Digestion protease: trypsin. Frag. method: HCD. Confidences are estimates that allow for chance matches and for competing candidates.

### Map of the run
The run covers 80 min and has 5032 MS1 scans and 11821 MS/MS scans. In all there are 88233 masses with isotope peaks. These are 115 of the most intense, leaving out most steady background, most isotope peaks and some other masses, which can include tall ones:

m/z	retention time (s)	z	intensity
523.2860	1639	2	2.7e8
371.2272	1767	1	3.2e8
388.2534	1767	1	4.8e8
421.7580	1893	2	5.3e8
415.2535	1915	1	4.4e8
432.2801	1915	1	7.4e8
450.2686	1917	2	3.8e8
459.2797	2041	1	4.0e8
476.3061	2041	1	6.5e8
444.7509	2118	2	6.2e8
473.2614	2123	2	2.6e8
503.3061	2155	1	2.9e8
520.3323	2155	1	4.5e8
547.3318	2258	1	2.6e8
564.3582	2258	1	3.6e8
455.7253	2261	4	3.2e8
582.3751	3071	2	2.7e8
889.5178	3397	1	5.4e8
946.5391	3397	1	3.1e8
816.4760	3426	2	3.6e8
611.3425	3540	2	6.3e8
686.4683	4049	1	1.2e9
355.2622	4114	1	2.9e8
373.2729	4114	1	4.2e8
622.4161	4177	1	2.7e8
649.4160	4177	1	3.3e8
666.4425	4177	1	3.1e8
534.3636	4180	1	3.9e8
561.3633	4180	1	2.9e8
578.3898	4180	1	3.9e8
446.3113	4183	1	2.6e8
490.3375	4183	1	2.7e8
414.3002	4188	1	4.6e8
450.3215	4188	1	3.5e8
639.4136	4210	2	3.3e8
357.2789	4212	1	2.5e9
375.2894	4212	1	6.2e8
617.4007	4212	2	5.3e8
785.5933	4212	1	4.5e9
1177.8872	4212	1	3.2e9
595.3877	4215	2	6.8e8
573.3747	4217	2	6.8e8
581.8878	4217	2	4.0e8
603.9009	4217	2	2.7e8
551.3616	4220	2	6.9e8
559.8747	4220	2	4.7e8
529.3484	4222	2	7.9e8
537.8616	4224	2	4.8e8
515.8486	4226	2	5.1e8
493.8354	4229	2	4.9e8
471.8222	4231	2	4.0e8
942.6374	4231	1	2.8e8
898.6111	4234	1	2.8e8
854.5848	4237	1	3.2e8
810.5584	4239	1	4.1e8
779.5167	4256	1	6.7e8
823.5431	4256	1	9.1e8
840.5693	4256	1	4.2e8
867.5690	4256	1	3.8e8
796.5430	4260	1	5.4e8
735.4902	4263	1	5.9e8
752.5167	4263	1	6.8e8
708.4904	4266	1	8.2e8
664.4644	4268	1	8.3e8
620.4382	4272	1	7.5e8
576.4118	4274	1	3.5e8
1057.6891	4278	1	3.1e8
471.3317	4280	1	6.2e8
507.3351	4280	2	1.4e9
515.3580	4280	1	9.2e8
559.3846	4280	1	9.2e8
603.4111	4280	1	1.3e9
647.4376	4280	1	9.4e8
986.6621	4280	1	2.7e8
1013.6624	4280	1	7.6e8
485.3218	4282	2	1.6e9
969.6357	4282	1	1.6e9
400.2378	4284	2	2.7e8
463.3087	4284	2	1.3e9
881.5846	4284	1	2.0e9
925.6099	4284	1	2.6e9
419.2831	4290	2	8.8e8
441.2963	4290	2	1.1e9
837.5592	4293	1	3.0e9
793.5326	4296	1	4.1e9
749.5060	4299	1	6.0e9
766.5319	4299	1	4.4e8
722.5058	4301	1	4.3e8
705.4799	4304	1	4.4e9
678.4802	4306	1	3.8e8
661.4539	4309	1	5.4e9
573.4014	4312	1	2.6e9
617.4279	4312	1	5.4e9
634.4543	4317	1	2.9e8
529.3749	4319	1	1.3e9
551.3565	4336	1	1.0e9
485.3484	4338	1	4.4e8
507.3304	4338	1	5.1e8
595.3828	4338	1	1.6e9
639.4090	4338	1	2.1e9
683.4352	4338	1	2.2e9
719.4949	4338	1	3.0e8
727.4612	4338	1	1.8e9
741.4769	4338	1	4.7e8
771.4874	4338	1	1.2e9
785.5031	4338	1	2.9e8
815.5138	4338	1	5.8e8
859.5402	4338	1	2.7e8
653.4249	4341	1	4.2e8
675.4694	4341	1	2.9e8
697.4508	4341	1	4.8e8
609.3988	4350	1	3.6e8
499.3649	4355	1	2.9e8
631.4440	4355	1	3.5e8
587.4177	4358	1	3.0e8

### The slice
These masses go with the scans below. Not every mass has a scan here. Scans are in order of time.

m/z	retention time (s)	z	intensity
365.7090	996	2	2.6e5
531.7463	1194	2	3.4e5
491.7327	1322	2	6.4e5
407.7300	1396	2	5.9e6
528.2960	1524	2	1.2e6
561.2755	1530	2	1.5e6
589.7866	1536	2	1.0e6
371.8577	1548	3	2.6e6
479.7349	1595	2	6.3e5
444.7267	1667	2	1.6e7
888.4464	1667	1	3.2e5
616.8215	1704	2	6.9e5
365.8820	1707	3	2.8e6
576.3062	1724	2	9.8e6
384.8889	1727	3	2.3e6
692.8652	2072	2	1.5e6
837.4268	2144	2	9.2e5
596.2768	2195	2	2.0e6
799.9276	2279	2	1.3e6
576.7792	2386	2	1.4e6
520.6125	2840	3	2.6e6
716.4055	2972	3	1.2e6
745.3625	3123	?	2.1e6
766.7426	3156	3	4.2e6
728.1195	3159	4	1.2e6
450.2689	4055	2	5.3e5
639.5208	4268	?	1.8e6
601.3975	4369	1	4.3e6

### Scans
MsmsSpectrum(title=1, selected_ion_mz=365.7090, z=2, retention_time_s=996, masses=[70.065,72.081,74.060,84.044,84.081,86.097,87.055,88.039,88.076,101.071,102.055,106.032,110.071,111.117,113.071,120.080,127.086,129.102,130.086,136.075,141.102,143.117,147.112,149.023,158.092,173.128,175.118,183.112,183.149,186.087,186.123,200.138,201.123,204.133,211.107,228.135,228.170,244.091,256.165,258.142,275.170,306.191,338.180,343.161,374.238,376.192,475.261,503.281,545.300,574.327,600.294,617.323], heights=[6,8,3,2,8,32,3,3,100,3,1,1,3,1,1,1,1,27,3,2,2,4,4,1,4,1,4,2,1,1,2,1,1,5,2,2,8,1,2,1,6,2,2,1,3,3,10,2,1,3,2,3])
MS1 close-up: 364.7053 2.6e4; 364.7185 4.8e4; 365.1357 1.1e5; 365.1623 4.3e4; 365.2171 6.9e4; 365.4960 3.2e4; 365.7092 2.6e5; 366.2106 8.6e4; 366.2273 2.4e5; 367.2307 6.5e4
Putative peptide: LNEVAGK, probability 0.98
Peak identities: 147.112 = y1; 204.133 = y2; 275.170 = y3; 374.238 = y4; 503.281 = y5; 617.323 = y6; 228.135 = b2; 129.102 = y1-H2O; 130.086 = y1-NH3; 186.123 = y2-H2O; 258.142 = y3-NH3; 600.294 = y6-NH3; 211.107 = b2-NH3; 200.138 = a2; 343.161 = int NEV; 72.081 = immonium V; 84.044 = immonium E-H2O; 84.081 = immonium K-NH3; 86.097 = immonium L/I; 87.055 = immonium N; 102.055 = immonium E

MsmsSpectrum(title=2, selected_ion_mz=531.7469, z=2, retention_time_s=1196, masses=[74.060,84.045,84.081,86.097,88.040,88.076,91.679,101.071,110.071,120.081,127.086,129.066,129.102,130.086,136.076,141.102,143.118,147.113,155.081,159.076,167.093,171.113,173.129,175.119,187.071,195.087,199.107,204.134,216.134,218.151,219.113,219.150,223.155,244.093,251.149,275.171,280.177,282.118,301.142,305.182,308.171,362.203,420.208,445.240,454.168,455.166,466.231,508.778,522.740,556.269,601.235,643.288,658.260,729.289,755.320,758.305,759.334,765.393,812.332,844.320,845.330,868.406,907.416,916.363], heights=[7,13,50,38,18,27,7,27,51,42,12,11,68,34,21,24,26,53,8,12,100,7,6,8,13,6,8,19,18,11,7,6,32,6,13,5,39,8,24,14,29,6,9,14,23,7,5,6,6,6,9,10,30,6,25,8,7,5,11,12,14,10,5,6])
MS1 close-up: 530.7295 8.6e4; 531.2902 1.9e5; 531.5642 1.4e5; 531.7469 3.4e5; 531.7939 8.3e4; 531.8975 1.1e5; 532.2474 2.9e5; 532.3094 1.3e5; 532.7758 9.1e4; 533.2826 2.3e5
Putative peptide: H[+57.0215]IGYDDSAK, probability 0.40; alternatively [+57.0215]-HIGYDDSAK, probability 0.35
Peak identities (best match): 147.113 = y1; 218.151 = y2; 305.182 = y3; 420.208 = y4; 755.320 = y7; 868.406 = y8; 308.171 = b2; 643.288 = b5; 758.305 = b6; 845.330 = b7; 916.363 = b8; 129.102 = y1-H2O; 130.086 = y1-NH3; 167.093 = a1; 280.177 = a2; 522.740 = precursor-H2O^2; 143.118 = int IG-CO; 159.076 = int SA; 171.113 = int IG; 84.081 = immonium K-NH3; 86.097 = immonium L/I; 88.040 = immonium D; 110.071 = immonium H; 136.076 = immonium Y

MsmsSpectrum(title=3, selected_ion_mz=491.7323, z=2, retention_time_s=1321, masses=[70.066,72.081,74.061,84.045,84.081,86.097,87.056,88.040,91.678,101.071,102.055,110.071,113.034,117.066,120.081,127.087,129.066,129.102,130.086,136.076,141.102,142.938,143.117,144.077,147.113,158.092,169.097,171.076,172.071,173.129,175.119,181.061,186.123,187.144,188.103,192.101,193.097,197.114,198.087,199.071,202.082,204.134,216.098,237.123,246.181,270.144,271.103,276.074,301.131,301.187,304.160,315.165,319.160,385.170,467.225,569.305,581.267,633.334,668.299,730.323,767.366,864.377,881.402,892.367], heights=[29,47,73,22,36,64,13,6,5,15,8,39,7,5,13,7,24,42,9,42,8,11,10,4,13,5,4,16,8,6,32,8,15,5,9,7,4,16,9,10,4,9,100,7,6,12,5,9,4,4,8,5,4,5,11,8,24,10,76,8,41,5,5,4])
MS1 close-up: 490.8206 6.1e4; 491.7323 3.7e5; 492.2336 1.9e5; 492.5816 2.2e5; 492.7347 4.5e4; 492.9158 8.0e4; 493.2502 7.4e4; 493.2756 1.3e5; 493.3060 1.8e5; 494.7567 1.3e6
Putative peptide: TNVSNYER, probability 0.99
Peak identities: 175.119 = y1; 304.160 = y2; 467.225 = y3; 581.267 = y4; 668.299 = y5; 767.366 = y6; 881.402 = y7; 216.098 = b2; 315.165 = b3; 158.092 = y1-NH3; 864.377 = y7-NH3; 198.087 = b2-H2O; 199.071 = b2-NH3; 385.170 = b4-NH3; 74.061 = a1; 188.103 = a2; 202.082 = int SN; 72.081 = immonium V; 84.045 = immonium E-H2O; 87.056 = immonium N; 102.055 = immonium E; 136.076 = immonium Y

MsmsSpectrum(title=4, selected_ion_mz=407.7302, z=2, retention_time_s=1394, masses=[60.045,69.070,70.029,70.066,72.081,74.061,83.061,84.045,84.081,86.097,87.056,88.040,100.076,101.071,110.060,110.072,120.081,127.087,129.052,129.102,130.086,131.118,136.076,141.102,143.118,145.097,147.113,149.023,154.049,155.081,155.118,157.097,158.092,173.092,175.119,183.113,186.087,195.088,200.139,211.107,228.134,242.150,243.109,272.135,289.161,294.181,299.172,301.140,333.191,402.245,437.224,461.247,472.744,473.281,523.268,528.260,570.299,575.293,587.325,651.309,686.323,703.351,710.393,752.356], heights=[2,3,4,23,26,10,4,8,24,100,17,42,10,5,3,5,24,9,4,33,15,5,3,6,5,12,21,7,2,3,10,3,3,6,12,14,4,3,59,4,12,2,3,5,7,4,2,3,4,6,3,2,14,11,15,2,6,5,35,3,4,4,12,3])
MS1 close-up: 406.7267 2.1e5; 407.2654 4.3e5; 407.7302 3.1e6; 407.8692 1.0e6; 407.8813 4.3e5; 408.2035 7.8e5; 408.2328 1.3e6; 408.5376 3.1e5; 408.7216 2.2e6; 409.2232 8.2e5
Putative peptide: NLNAINR, probability 0.98
Peak identities: 175.119 = y1; 289.161 = y2; 402.245 = y3; 473.281 = y4; 587.325 = y5; 228.134 = b2; 158.092 = y1-NH3; 272.135 = y2-NH3; 570.299 = y5-NH3; 211.107 = b2-NH3; 87.056 = a1; 200.139 = a2; 299.172 = int LNA; 86.097 = immonium L/I

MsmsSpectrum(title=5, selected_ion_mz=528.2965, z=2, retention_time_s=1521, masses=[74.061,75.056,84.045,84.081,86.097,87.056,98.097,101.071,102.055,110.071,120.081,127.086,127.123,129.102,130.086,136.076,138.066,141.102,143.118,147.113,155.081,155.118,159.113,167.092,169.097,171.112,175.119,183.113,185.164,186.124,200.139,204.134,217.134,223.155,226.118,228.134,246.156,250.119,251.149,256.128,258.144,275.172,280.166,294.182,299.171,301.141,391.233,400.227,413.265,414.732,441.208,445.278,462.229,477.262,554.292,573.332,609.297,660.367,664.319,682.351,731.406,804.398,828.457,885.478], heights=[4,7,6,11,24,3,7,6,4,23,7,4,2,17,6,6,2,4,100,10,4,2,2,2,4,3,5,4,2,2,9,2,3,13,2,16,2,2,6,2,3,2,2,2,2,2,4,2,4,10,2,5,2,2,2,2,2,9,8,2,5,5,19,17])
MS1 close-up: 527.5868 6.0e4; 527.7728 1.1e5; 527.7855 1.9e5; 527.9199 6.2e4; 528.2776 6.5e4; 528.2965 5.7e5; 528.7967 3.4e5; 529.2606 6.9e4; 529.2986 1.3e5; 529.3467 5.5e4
Putative peptide: [+57.0215]-IGPASQGLQK, probability 0.85
Peak identities: 147.113 = y1; 275.172 = y2; 445.278 = y4; 573.332 = y5; 660.367 = y6; 731.406 = y7; 828.457 = y8; 414.732 = y8^2; 885.478 = y9; 171.112 = b1; 228.134 = b2; 129.102 = y1-H2O; 130.086 = y1-NH3; 258.144 = y2-NH3; 143.118 = a1; 200.139 = a2; 127.086 = int GP-CO; 141.102 = int PA-CO; 155.081 = int GP; 169.097 = int PA; 226.118 = int GPA; 256.128 = int PAS; 299.171 = int QGL; 441.208 = int PASQG; 554.292 = int PASQGL; 84.045 = immonium Q-NH3; 84.081 = immonium K-NH3; 86.097 = immonium L/I; 101.071 = immonium Q

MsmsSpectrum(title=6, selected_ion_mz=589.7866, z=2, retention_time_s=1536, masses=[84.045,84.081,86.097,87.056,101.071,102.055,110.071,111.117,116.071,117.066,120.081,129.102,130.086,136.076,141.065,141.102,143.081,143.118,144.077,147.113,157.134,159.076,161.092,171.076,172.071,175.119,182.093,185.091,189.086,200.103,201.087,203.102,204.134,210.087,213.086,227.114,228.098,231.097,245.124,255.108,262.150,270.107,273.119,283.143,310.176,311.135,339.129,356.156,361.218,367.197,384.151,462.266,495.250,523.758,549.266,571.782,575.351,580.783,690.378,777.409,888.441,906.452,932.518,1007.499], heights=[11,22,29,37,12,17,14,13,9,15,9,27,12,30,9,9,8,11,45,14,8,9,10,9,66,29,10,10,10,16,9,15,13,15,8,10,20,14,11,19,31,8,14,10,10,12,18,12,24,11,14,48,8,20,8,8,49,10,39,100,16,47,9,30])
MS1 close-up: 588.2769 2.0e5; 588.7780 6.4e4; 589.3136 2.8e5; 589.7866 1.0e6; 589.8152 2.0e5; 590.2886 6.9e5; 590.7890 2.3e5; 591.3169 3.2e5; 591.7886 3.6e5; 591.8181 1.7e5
Putative peptide: [+57.0215]-GGTESDLTVSR, probability 0.75
Peak identities: 175.119 = y1; 262.150 = y2; 361.218 = y3; 462.266 = y4; 575.351 = y5; 690.378 = y6; 777.409 = y7; 906.452 = y8; 1007.499 = y9; 172.071 = b2; 273.119 = b3; 888.441 = y8-H2O; 495.250 = y9-H2O^2; 523.758 = y10-H2O^2; 255.108 = b3-H2O; 384.151 = b4-H2O; 87.056 = a1; 144.077 = a2; 245.124 = a3; 580.783 = precursor-H2O^2; 141.065 = int GT-H2O; 159.076 = int GT; 203.102 = int TE-CO; 213.086 = int TE-H2O; 231.097 = int TE; 84.045 = immonium E-H2O; 86.097 = immonium L/I; 102.055 = immonium E

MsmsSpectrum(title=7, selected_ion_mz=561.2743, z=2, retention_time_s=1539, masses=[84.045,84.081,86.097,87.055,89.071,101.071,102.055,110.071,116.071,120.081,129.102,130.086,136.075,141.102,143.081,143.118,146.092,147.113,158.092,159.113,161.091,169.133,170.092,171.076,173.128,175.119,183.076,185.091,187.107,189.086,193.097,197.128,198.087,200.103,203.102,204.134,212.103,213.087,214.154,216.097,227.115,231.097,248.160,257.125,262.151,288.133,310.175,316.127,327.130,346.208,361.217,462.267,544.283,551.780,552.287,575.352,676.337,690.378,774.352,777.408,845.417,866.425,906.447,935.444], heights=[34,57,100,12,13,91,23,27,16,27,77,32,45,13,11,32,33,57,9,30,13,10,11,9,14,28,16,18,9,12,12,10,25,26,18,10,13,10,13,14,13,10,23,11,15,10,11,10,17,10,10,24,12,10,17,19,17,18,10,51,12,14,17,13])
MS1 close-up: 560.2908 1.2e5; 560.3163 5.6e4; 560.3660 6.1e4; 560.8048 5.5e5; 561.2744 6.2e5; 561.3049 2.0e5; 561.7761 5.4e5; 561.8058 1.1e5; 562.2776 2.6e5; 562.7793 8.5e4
Putative peptide: GGTESDLTVSR, probability 0.99
Peak identities: 175.119 = y1; 262.151 = y2; 361.217 = y3; 462.267 = y4; 575.352 = y5; 690.378 = y6; 777.408 = y7; 906.447 = y8; 216.097 = b3; 158.092 = y1-NH3; 198.087 = b3-H2O; 327.130 = b4-H2O; 87.055 = a2; 84.045 = immonium E-H2O; 86.097 = immonium L/I; 102.055 = immonium E

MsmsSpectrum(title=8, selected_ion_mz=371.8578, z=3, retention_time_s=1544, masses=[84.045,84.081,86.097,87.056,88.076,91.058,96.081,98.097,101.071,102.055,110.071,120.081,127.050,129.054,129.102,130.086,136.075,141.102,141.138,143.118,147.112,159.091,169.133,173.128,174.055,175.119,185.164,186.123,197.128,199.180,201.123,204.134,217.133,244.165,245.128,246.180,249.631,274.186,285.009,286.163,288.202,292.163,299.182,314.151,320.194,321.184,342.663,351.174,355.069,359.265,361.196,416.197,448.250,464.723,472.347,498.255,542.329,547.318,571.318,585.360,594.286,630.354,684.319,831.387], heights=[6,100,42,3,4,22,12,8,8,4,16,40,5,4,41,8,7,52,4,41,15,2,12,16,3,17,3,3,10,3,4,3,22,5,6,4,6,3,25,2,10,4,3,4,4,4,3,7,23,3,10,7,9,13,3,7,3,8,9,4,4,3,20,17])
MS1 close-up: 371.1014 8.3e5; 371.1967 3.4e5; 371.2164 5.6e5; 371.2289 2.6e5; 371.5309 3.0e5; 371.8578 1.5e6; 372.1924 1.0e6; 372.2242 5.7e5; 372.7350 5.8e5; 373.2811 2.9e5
Putative peptide: none found

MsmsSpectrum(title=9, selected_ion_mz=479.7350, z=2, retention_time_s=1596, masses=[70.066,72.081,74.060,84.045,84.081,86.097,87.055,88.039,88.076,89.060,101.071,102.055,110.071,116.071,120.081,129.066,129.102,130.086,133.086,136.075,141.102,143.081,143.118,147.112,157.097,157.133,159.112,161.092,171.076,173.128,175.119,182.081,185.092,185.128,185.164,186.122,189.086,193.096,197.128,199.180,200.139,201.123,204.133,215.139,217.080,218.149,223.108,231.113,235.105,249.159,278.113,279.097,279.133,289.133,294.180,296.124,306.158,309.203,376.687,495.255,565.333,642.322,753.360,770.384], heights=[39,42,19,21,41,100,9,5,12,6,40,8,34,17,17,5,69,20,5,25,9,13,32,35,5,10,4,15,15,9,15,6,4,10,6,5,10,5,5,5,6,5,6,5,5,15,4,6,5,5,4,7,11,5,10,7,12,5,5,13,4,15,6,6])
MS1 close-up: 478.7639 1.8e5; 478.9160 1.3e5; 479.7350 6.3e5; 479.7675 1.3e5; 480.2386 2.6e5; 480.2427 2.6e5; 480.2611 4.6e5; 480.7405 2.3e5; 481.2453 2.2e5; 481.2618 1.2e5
Putative peptide: STQFGGYAK, probability 0.99
Peak identities: 147.112 = y1; 218.149 = y2; 495.255 = y5; 642.322 = y6; 770.384 = y7; 189.086 = b2; 129.102 = y1-H2O; 130.086 = y1-NH3; 200.139 = y2-H2O; 201.123 = y2-NH3; 753.360 = y7-NH3; 171.076 = b2-H2O; 161.092 = a2; 278.113 = int GGY; 74.060 = immonium T; 84.045 = immonium Q-NH3; 84.081 = immonium K-NH3; 101.071 = immonium Q; 120.081 = immonium F; 136.075 = immonium Y

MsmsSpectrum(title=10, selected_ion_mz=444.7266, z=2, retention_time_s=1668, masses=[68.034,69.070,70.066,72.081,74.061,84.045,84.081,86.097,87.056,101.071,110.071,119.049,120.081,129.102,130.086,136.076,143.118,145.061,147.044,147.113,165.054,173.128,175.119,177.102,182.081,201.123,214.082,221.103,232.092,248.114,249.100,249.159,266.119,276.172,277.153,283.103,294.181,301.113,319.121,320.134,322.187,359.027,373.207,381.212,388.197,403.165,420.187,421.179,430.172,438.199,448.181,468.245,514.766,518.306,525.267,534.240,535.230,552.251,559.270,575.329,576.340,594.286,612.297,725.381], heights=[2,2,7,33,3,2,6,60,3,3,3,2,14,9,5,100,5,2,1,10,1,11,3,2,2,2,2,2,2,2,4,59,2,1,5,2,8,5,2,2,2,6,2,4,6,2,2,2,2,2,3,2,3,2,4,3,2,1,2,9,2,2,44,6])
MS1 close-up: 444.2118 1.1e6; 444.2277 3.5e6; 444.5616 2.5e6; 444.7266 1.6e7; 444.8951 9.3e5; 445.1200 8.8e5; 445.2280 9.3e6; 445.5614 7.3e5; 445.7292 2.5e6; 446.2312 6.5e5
Putative peptide: YISGSSFK, probability 0.99
Peak identities: 147.113 = y1; 294.181 = y2; 381.212 = y3; 468.245 = y4; 525.267 = y5; 612.297 = y6; 725.381 = y7; 277.153 = b2; 129.102 = y1-H2O; 130.086 = y1-NH3; 276.172 = y2-H2O; 594.286 = y6-H2O; 249.159 = a2; 145.061 = int SG; 173.128 = int IS-CO; 201.123 = int IS; 214.082 = int SGS-H2O; 232.092 = int SGS; 319.121 = int SGSS; 84.081 = immonium K-NH3; 86.097 = immonium L/I; 120.081 = immonium F; 136.076 = immonium Y

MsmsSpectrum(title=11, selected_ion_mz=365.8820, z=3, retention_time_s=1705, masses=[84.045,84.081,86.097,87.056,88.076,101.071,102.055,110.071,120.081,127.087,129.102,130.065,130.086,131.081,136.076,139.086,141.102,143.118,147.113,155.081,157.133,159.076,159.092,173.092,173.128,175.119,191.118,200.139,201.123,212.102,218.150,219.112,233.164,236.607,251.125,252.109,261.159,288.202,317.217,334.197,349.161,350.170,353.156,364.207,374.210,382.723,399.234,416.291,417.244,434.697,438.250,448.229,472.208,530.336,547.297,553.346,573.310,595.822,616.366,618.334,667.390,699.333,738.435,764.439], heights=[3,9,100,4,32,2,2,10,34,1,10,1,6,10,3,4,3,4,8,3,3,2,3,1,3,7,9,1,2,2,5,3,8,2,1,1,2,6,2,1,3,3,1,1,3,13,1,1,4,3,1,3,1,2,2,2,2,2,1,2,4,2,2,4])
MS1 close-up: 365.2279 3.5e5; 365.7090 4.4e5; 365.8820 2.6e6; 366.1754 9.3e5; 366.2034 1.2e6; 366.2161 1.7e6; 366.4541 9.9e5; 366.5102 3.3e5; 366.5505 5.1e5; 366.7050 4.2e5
Putative peptide: IFAPNHVVAK, probability 0.99
Peak identities: 147.113 = y1; 218.150 = y2; 317.217 = y3; 416.291 = y4; 553.346 = y5; 667.390 = y6; 334.197 = y6^2; 764.439 = y7; 382.723 = y7^2; 261.159 = b2; 129.102 = y1-H2O; 130.086 = y1-NH3; 200.139 = y2-H2O; 201.123 = y2-NH3; 374.210 = y7-NH3^2; 233.164 = a2; 191.118 = int FA-CO; 212.102 = int PN; 219.112 = int FA; 252.109 = int NH; 349.161 = int PNH; 448.229 = int PNHV; 547.297 = int PNHVV; 618.334 = int PNHVVA; 84.081 = immonium K-NH3; 86.097 = immonium L/I; 87.056 = immonium N; 110.071 = immonium H; 120.081 = immonium F

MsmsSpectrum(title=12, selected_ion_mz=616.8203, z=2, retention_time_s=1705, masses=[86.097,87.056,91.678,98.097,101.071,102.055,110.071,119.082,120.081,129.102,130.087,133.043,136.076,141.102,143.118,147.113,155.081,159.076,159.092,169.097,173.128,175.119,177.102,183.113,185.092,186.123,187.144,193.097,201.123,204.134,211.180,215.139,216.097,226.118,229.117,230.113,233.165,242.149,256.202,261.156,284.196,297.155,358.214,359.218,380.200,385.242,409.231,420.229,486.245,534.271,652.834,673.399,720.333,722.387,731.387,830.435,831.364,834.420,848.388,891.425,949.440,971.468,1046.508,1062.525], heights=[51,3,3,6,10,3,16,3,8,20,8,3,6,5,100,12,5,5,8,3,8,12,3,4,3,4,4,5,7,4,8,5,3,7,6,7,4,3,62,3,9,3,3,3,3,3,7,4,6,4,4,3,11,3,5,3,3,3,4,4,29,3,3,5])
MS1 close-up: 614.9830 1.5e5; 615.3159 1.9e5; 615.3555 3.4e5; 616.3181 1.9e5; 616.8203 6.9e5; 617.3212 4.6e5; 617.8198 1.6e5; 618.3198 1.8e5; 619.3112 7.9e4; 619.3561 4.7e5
Putative peptide: [+57.0215]-LITQGENC[+57.0215]IK, probability 0.90
Peak identities: 147.113 = y1; 420.229 = y3; 534.271 = y4; 720.333 = y6; 848.388 = y7; 949.440 = y8; 1062.525 = y9; 284.196 = b2; 385.242 = b3; 129.102 = y1-H2O; 130.087 = y1-NH3; 831.364 = y7-NH3; 143.118 = a1; 256.202 = a2; 187.144 = int IT-CO; 215.139 = int IT; 230.113 = int TQ; 86.097 = immonium L/I; 87.056 = immonium N; 101.071 = immonium Q; 102.055 = immonium E; 133.043 = immonium C(cam)

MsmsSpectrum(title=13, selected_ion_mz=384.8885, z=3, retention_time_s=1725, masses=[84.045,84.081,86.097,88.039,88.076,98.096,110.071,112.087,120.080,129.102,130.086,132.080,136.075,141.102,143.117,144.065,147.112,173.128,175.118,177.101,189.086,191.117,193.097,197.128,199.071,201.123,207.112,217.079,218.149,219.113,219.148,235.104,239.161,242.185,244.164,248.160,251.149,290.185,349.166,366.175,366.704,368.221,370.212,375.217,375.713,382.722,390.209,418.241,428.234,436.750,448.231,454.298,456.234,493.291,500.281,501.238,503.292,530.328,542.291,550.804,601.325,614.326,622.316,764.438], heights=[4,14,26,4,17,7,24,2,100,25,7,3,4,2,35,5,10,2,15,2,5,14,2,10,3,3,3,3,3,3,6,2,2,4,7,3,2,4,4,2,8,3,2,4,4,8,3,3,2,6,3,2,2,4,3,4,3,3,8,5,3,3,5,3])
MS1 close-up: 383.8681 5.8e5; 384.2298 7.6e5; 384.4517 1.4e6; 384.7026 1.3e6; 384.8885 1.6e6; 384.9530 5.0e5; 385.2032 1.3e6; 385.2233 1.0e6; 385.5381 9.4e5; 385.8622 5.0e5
Putative peptide: [+57.0215]-IFAPNHVVAK, probability 0.40
Peak identities: 147.112 = y1; 218.149 = y2; 764.438 = y7; 382.722 = y7^2; 418.241 = y8^2; 129.102 = y1-H2O; 130.086 = y1-NH3; 201.123 = y2-NH3; 143.117 = a1; 290.185 = a2; 191.117 = int FA-CO; 219.113 = int FA; 448.231 = int PNHV; 84.081 = immonium K-NH3; 86.097 = immonium L/I; 110.071 = immonium H; 120.080 = immonium F

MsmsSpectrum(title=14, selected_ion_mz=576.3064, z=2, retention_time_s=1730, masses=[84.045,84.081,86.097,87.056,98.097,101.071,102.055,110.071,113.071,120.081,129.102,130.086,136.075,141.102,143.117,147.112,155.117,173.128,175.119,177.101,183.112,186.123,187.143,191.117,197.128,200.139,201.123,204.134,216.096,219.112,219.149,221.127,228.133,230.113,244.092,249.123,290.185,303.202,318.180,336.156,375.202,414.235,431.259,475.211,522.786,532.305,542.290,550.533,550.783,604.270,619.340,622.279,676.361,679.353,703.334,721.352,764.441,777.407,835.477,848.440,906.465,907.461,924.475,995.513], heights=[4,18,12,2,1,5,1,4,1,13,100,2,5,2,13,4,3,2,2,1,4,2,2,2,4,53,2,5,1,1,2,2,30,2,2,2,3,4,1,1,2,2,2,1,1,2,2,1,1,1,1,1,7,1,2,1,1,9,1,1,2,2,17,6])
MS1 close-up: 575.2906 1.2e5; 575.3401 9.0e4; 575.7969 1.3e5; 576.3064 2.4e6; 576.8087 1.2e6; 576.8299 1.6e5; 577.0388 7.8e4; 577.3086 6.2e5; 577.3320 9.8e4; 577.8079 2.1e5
Putative peptide: [+57.0215]-VAFTGSTQVGK, probability 0.85
Peak identities: 147.112 = y1; 204.134 = y2; 303.202 = y3; 431.259 = y4; 532.305 = y5; 619.340 = y6; 676.361 = y7; 777.407 = y8; 924.475 = y9; 995.513 = y10; 228.133 = b2; 375.202 = b3; 721.352 = b7; 130.086 = y1-NH3; 186.123 = y2-H2O; 414.235 = y4-NH3; 906.465 = y9-H2O; 703.334 = b7-H2O; 129.102 = a1; 200.139 = a2; 191.117 = int AF-CO; 219.112 = int AF; 221.127 = int FT-CO; 230.113 = int TQ; 249.123 = int FT; 84.045 = immonium Q-NH3; 84.081 = immonium K-NH3; 101.071 = immonium Q; 120.081 = immonium F

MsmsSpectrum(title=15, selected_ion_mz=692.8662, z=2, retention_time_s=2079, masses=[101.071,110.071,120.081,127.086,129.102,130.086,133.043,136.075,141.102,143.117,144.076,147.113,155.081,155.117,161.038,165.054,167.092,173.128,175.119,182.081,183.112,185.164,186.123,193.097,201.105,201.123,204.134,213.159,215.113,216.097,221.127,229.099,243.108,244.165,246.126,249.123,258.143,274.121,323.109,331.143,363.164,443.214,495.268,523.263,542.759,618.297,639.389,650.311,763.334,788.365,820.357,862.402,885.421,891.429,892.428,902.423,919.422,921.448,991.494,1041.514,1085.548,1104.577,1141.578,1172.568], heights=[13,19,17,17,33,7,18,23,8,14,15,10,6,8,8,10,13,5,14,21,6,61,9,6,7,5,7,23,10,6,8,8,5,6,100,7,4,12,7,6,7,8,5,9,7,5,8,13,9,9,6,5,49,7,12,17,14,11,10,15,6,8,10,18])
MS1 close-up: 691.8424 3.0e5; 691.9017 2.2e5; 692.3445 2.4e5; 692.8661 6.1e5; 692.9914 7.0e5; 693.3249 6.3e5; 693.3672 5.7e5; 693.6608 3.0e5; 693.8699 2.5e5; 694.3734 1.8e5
Putative peptide: LVSGIQHPGSAGVY, probability 0.75
Peak identities: 182.081 = y1; 650.311 = y7; 1172.568 = y12; 213.159 = b2; 1104.577 = b12; 185.164 = a2; 216.097 = int GSA; 258.143 = int SGI; 101.071 = immonium Q; 110.071 = immonium H; 136.075 = immonium Y

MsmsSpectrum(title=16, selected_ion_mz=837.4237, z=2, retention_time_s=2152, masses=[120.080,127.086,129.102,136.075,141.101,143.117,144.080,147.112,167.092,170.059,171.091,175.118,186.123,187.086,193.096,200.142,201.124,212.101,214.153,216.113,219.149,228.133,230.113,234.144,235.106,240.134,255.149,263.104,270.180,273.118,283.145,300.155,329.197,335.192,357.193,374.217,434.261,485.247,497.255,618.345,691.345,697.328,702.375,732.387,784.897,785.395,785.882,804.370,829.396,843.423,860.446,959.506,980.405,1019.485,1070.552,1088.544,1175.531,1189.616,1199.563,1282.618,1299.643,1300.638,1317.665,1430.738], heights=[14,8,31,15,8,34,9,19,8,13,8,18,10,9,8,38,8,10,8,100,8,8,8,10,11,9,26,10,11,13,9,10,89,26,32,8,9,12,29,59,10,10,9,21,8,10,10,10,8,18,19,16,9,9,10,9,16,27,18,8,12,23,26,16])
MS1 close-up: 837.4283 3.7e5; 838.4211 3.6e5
Putative peptide: [+57.0215]-WLQTEVQNPSVTSK, probability 0.60
Peak identities: 147.112 = y1; 234.144 = y2; 335.192 = y3; 434.261 = y4; 618.345 = y6; 732.387 = y7; 860.446 = y8; 959.506 = y9; 1088.544 = y10; 1189.616 = y11; 1317.665 = y12; 1430.738 = y13; 357.193 = b2; 485.247 = b3; 129.102 = y1-H2O; 843.423 = y8-NH3; 1070.552 = y10-H2O; 1299.643 = y12-H2O; 1300.638 = y12-NH3; 697.328 = b5-H2O; 216.113 = a1; 329.197 = a2; 201.124 = int VT; 212.101 = int NP; 228.133 = int VQ; 230.113 = int QT

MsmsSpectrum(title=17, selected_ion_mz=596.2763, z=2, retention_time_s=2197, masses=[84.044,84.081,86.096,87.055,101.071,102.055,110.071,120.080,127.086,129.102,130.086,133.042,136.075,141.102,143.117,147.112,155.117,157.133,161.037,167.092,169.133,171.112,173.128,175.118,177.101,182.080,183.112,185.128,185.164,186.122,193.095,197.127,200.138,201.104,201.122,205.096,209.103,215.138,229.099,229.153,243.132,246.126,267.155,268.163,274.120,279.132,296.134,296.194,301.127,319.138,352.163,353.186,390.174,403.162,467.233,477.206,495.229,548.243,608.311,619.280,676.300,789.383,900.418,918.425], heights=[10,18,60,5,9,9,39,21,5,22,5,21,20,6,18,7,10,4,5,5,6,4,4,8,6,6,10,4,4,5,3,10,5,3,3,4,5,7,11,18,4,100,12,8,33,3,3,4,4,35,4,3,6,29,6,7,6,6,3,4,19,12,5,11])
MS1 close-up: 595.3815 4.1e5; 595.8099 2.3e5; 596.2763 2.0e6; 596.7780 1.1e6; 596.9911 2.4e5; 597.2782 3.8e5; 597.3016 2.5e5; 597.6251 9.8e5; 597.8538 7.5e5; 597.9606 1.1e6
Putative peptide: C[+57.0215]LELGAASAHY, probability 0.99
Peak identities: 182.080 = y1; 319.138 = y2; 390.174 = y3; 477.206 = y4; 548.243 = y5; 619.280 = y6; 676.300 = y7; 789.383 = y8; 918.425 = y9; 274.120 = b2; 403.162 = b3; 301.127 = y2-H2O; 900.418 = y9-H2O; 133.042 = a1; 246.126 = a2; 143.117 = int LG-CO; 171.112 = int LG; 209.103 = int AH; 215.138 = int LE-CO; 243.132 = int LE; 296.134 = int SAH; 84.044 = immonium E-H2O; 86.096 = immonium L/I; 102.055 = immonium E; 110.071 = immonium H; 136.075 = immonium Y

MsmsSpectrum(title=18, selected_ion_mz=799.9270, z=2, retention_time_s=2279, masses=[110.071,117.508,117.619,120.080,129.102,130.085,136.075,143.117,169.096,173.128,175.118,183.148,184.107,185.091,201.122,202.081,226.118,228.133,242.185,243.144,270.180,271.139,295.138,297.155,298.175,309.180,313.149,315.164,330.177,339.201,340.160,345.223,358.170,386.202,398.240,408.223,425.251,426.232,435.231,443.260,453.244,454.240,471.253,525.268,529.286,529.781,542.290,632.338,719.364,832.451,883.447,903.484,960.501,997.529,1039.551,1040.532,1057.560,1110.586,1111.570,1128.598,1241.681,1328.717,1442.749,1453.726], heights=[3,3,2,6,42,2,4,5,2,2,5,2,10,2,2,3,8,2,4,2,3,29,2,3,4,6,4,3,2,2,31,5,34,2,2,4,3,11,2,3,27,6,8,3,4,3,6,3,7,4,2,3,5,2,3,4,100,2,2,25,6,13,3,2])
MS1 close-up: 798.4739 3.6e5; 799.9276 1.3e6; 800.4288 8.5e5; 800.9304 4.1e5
Putative peptide: [+57.0215]-VNSLAPGAISGTEGLR, probability 0.85
Peak identities: 175.118 = y1; 345.223 = y3; 632.338 = y6; 719.364 = y7; 832.451 = y8; 903.484 = y9; 960.501 = y10; 1057.560 = y11; 529.286 = y11^2; 1128.598 = y12; 1241.681 = y13; 1328.717 = y14; 1442.749 = y15; 271.139 = b2; 358.170 = b3; 471.253 = b4; 542.290 = b5; 1039.551 = y11-H2O; 1040.532 = y11-NH3; 1110.586 = y12-H2O; 1111.570 = y12-NH3; 340.160 = b3-H2O; 453.244 = b4-H2O; 525.268 = b5-NH3; 129.102 = a1; 243.144 = a2; 330.177 = a3; 443.260 = a4; 169.096 = int AP; 173.128 = int SL-CO; 201.122 = int SL; 202.081 = int NS; 226.118 = int APG; 297.155 = int APGA; 315.164 = int NSL; 339.201 = int LAPG; 386.202 = int NSLA; 426.232 = int PGAIS

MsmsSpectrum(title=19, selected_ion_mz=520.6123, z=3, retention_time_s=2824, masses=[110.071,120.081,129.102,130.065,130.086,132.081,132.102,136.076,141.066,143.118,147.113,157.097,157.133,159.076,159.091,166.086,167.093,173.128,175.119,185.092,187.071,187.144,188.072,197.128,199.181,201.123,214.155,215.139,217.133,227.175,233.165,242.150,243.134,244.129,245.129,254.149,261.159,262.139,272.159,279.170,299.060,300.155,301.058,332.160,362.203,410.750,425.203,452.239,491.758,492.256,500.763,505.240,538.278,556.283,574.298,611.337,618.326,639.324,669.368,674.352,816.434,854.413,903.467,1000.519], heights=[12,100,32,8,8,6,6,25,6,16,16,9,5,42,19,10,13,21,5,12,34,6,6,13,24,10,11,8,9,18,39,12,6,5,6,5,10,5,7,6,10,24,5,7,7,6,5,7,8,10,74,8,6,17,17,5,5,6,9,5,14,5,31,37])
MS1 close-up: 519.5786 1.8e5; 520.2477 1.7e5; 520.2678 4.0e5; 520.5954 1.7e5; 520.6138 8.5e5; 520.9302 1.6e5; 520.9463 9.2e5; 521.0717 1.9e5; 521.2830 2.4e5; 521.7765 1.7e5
Putative peptide: DAILFPSFIH[+57.0215]SQK, probability 0.45; alternatively DALLFPSFIH[+57.0215]SQK, probability 0.45
Peak identities (best match): 147.113 = y1; 362.203 = y3; 556.283 = y4; 669.368 = y5; 816.434 = y6; 903.467 = y7; 452.239 = y7^2; 1000.519 = y8; 500.763 = y8^2; 574.298 = y9^2; 187.071 = b2; 300.155 = b3; 129.102 = y1-H2O; 130.086 = y1-NH3; 491.758 = y8-H2O^2; 159.076 = a2; 272.159 = a3; 157.097 = int PS-CO; 185.092 = int PS; 199.181 = int IL-CO; 217.133 = int FP-CO; 227.175 = int IL; 233.165 = int LF-CO; 245.129 = int FP; 261.159 = int LF; 332.160 = int FPS; 639.324 = int PSFIH[+57.0215]; 110.071 = immonium H; 120.081 = immonium F; 492.256 = y8-H2O^2 isotope

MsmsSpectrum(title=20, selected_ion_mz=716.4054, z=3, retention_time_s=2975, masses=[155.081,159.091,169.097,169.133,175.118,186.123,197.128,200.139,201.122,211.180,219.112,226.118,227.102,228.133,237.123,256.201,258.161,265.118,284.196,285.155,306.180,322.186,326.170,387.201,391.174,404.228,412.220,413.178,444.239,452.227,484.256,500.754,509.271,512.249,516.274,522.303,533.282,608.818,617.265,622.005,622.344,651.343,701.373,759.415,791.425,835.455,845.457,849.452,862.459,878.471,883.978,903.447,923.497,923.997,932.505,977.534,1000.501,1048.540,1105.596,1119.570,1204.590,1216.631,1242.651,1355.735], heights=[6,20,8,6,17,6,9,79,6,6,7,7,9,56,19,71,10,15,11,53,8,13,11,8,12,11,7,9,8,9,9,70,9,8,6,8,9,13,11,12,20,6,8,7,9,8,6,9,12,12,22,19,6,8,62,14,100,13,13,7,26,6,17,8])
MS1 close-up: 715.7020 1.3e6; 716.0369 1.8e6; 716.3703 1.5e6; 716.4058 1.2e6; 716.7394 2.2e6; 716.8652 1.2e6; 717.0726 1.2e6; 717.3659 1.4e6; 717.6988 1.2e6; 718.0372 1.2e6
Putative peptide: [+57.0215]-IIPPGSGIIHQVNLEYLAR, probability 0.70
Peak identities: 175.118 = y1; 522.303 = y4; 651.343 = y5; 878.471 = y7; 977.534 = y8; 1105.596 = y9; 1242.651 = y10; 1355.735 = y11; 835.455 = y15^2; 883.978 = y16^2; 932.505 = y17^2; 622.005 = y17^3; 284.196 = b2; 923.497 = y17-H2O^2; 923.997 = y17-NH3^2; 256.201 = a2; 412.220 = int PGSGI; 509.271 = int PPGSGI; 622.344 = y17^3 isotope

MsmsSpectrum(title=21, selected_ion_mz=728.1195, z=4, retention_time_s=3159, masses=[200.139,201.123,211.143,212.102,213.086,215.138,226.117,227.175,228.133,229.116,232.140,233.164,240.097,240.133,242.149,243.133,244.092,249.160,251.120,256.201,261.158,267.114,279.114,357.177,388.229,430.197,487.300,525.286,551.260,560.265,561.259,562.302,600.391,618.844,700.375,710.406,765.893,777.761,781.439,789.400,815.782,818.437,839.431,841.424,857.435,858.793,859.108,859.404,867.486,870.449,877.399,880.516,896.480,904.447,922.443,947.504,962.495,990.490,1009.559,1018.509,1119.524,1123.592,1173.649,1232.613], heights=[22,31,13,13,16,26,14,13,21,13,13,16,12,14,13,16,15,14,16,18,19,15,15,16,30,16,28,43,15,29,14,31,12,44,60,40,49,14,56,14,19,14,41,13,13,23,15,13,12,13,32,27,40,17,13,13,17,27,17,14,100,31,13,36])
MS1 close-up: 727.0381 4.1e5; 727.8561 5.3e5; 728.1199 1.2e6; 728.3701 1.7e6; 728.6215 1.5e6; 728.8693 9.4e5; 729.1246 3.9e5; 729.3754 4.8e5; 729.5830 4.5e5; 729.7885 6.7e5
Putative peptide: [+57.0215]-DGTTRTTSLELFMYLNEVAGKHGVGR, probability 0.25; alternatively D[+57.0215]GTTRTTSLELFMYLNEVAGKHGVGR, probability 0.10
Peak identities (best match): 232.140 = y2; 388.229 = y4; 525.286 = y5; 710.406 = y7; 781.439 = y8; 261.158 = y8^3; 880.516 = y9; 1009.559 = y10; 1123.592 = y11; 562.302 = y11^2; 618.844 = y12^2; 700.375 = y13^2; 765.893 = y14^2; 839.431 = y15^2; 877.399 = b8; 990.490 = b9; 1119.524 = b10; 560.265 = b10^2; 1232.613 = b11; 841.424 = b22^3; 859.404 = b8-H2O; 430.197 = b8-H2O^2; 551.260 = b10-H2O^2; 962.495 = a9; 200.139 = int LN-CO; 201.123 = int SL; 215.138 = int LE-CO; 228.133 = int LN; 229.116 = int EV; 243.133 = int LE; 244.092 = int NE; 251.120 = int FM-CO; 279.114 = int FM; 357.177 = int LNE

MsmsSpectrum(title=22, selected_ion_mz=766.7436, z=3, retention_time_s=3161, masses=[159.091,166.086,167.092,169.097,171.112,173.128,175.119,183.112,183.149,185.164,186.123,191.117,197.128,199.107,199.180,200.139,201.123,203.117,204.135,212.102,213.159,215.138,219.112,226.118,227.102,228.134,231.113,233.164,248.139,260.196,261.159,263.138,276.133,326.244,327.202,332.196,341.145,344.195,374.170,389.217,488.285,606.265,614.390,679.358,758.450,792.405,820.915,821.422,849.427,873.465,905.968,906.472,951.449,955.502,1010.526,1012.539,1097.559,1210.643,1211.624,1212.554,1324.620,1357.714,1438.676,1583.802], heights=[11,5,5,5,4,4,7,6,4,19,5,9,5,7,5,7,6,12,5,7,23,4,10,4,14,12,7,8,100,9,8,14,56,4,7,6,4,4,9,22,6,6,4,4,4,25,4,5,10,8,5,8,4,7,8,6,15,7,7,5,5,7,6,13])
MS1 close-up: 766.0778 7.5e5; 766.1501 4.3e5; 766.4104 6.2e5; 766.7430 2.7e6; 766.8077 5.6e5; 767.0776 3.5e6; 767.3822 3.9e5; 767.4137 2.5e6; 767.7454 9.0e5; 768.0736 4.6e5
Putative peptide: [+57.0215]-AFIVLNPEFLSHDQEQLIK, probability 0.70
Peak identities: 260.196 = y2; 873.465 = y7; 1010.526 = y8; 1097.559 = y9; 1210.643 = y10; 1357.714 = y11; 679.358 = y11^2; 1583.802 = y13; 792.405 = y13^2; 849.427 = y14^2; 905.968 = y15^2; 955.502 = y16^2; 276.133 = b2; 389.217 = b3; 488.285 = b4; 248.139 = a2; 173.128 = int LS-CO; 183.112 = int LS-H2O; 185.164 = int IV-CO; 199.107 = int PE-CO; 200.139 = int LN-CO; 201.123 = int LS; 212.102 = int NP; 213.159 = int IV; 227.102 = int PE; 228.134 = int LN; 233.164 = int FI-CO; 261.159 = int FI; 326.244 = int IVL; 327.202 = int VLN; 341.145 = int NPE; 374.170 = int PEF; 906.472 = y15^2 isotope

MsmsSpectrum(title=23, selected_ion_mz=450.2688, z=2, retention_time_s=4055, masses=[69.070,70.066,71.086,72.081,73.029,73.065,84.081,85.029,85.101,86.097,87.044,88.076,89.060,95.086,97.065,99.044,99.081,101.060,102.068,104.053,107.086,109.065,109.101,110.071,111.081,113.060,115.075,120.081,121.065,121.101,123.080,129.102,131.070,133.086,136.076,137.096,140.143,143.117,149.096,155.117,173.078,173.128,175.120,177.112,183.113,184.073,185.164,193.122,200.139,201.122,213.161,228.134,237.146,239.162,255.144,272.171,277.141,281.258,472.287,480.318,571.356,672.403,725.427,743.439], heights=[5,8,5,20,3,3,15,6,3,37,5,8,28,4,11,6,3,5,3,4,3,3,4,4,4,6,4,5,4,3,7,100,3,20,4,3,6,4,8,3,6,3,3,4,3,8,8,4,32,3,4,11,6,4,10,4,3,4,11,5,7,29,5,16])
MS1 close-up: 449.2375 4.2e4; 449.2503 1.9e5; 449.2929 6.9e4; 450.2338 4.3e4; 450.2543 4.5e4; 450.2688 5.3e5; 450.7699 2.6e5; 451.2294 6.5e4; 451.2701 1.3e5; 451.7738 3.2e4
Putative peptide: no confident match

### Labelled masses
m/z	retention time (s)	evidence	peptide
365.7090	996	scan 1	LNEVAGK
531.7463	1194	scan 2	H[+57.0215]IGYDDSAK (only a guess)
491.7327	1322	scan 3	TNVSNYER
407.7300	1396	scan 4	NLNAINR
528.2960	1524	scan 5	[+57.0215]-IGPASQGLQK
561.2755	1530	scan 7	GGTESDLTVSR
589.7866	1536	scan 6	[+57.0215]-GGTESDLTVSR (uncertain)
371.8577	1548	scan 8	not assigned
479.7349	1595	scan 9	STQFGGYAK
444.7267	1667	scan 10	YISGSSFK
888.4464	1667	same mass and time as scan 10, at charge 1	YISGSSFK
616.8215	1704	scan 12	[+57.0215]-LITQGENC[+57.0215]IK
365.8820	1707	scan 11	IFAPNHVVAK
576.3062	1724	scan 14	[+57.0215]-VAFTGSTQVGK
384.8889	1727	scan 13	[+57.0215]-IFAPNHVVAK (only a guess)
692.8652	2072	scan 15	LVSGIQHPGSAGVY (uncertain)
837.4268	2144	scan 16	[+57.0215]-WLQTEVQNPSVTSK (uncertain)
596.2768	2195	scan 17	C[+57.0215]LELGAASAHY
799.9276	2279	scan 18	[+57.0215]-VNSLAPGAISGTEGLR
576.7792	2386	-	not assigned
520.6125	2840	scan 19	DAILFPSFIH[+57.0215]SQK (I or L uncertain)
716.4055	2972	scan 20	[+57.0215]-IIPPGSGIIHQVNLEYLAR (uncertain)
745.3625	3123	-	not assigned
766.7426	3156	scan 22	[+57.0215]-AFIVLNPEFLSHDQEQLIK (uncertain)
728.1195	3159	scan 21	[+57.0215]-DGTTRTTSLELFMYLNEVAGKHGVGR (only a guess)
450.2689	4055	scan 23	not assigned
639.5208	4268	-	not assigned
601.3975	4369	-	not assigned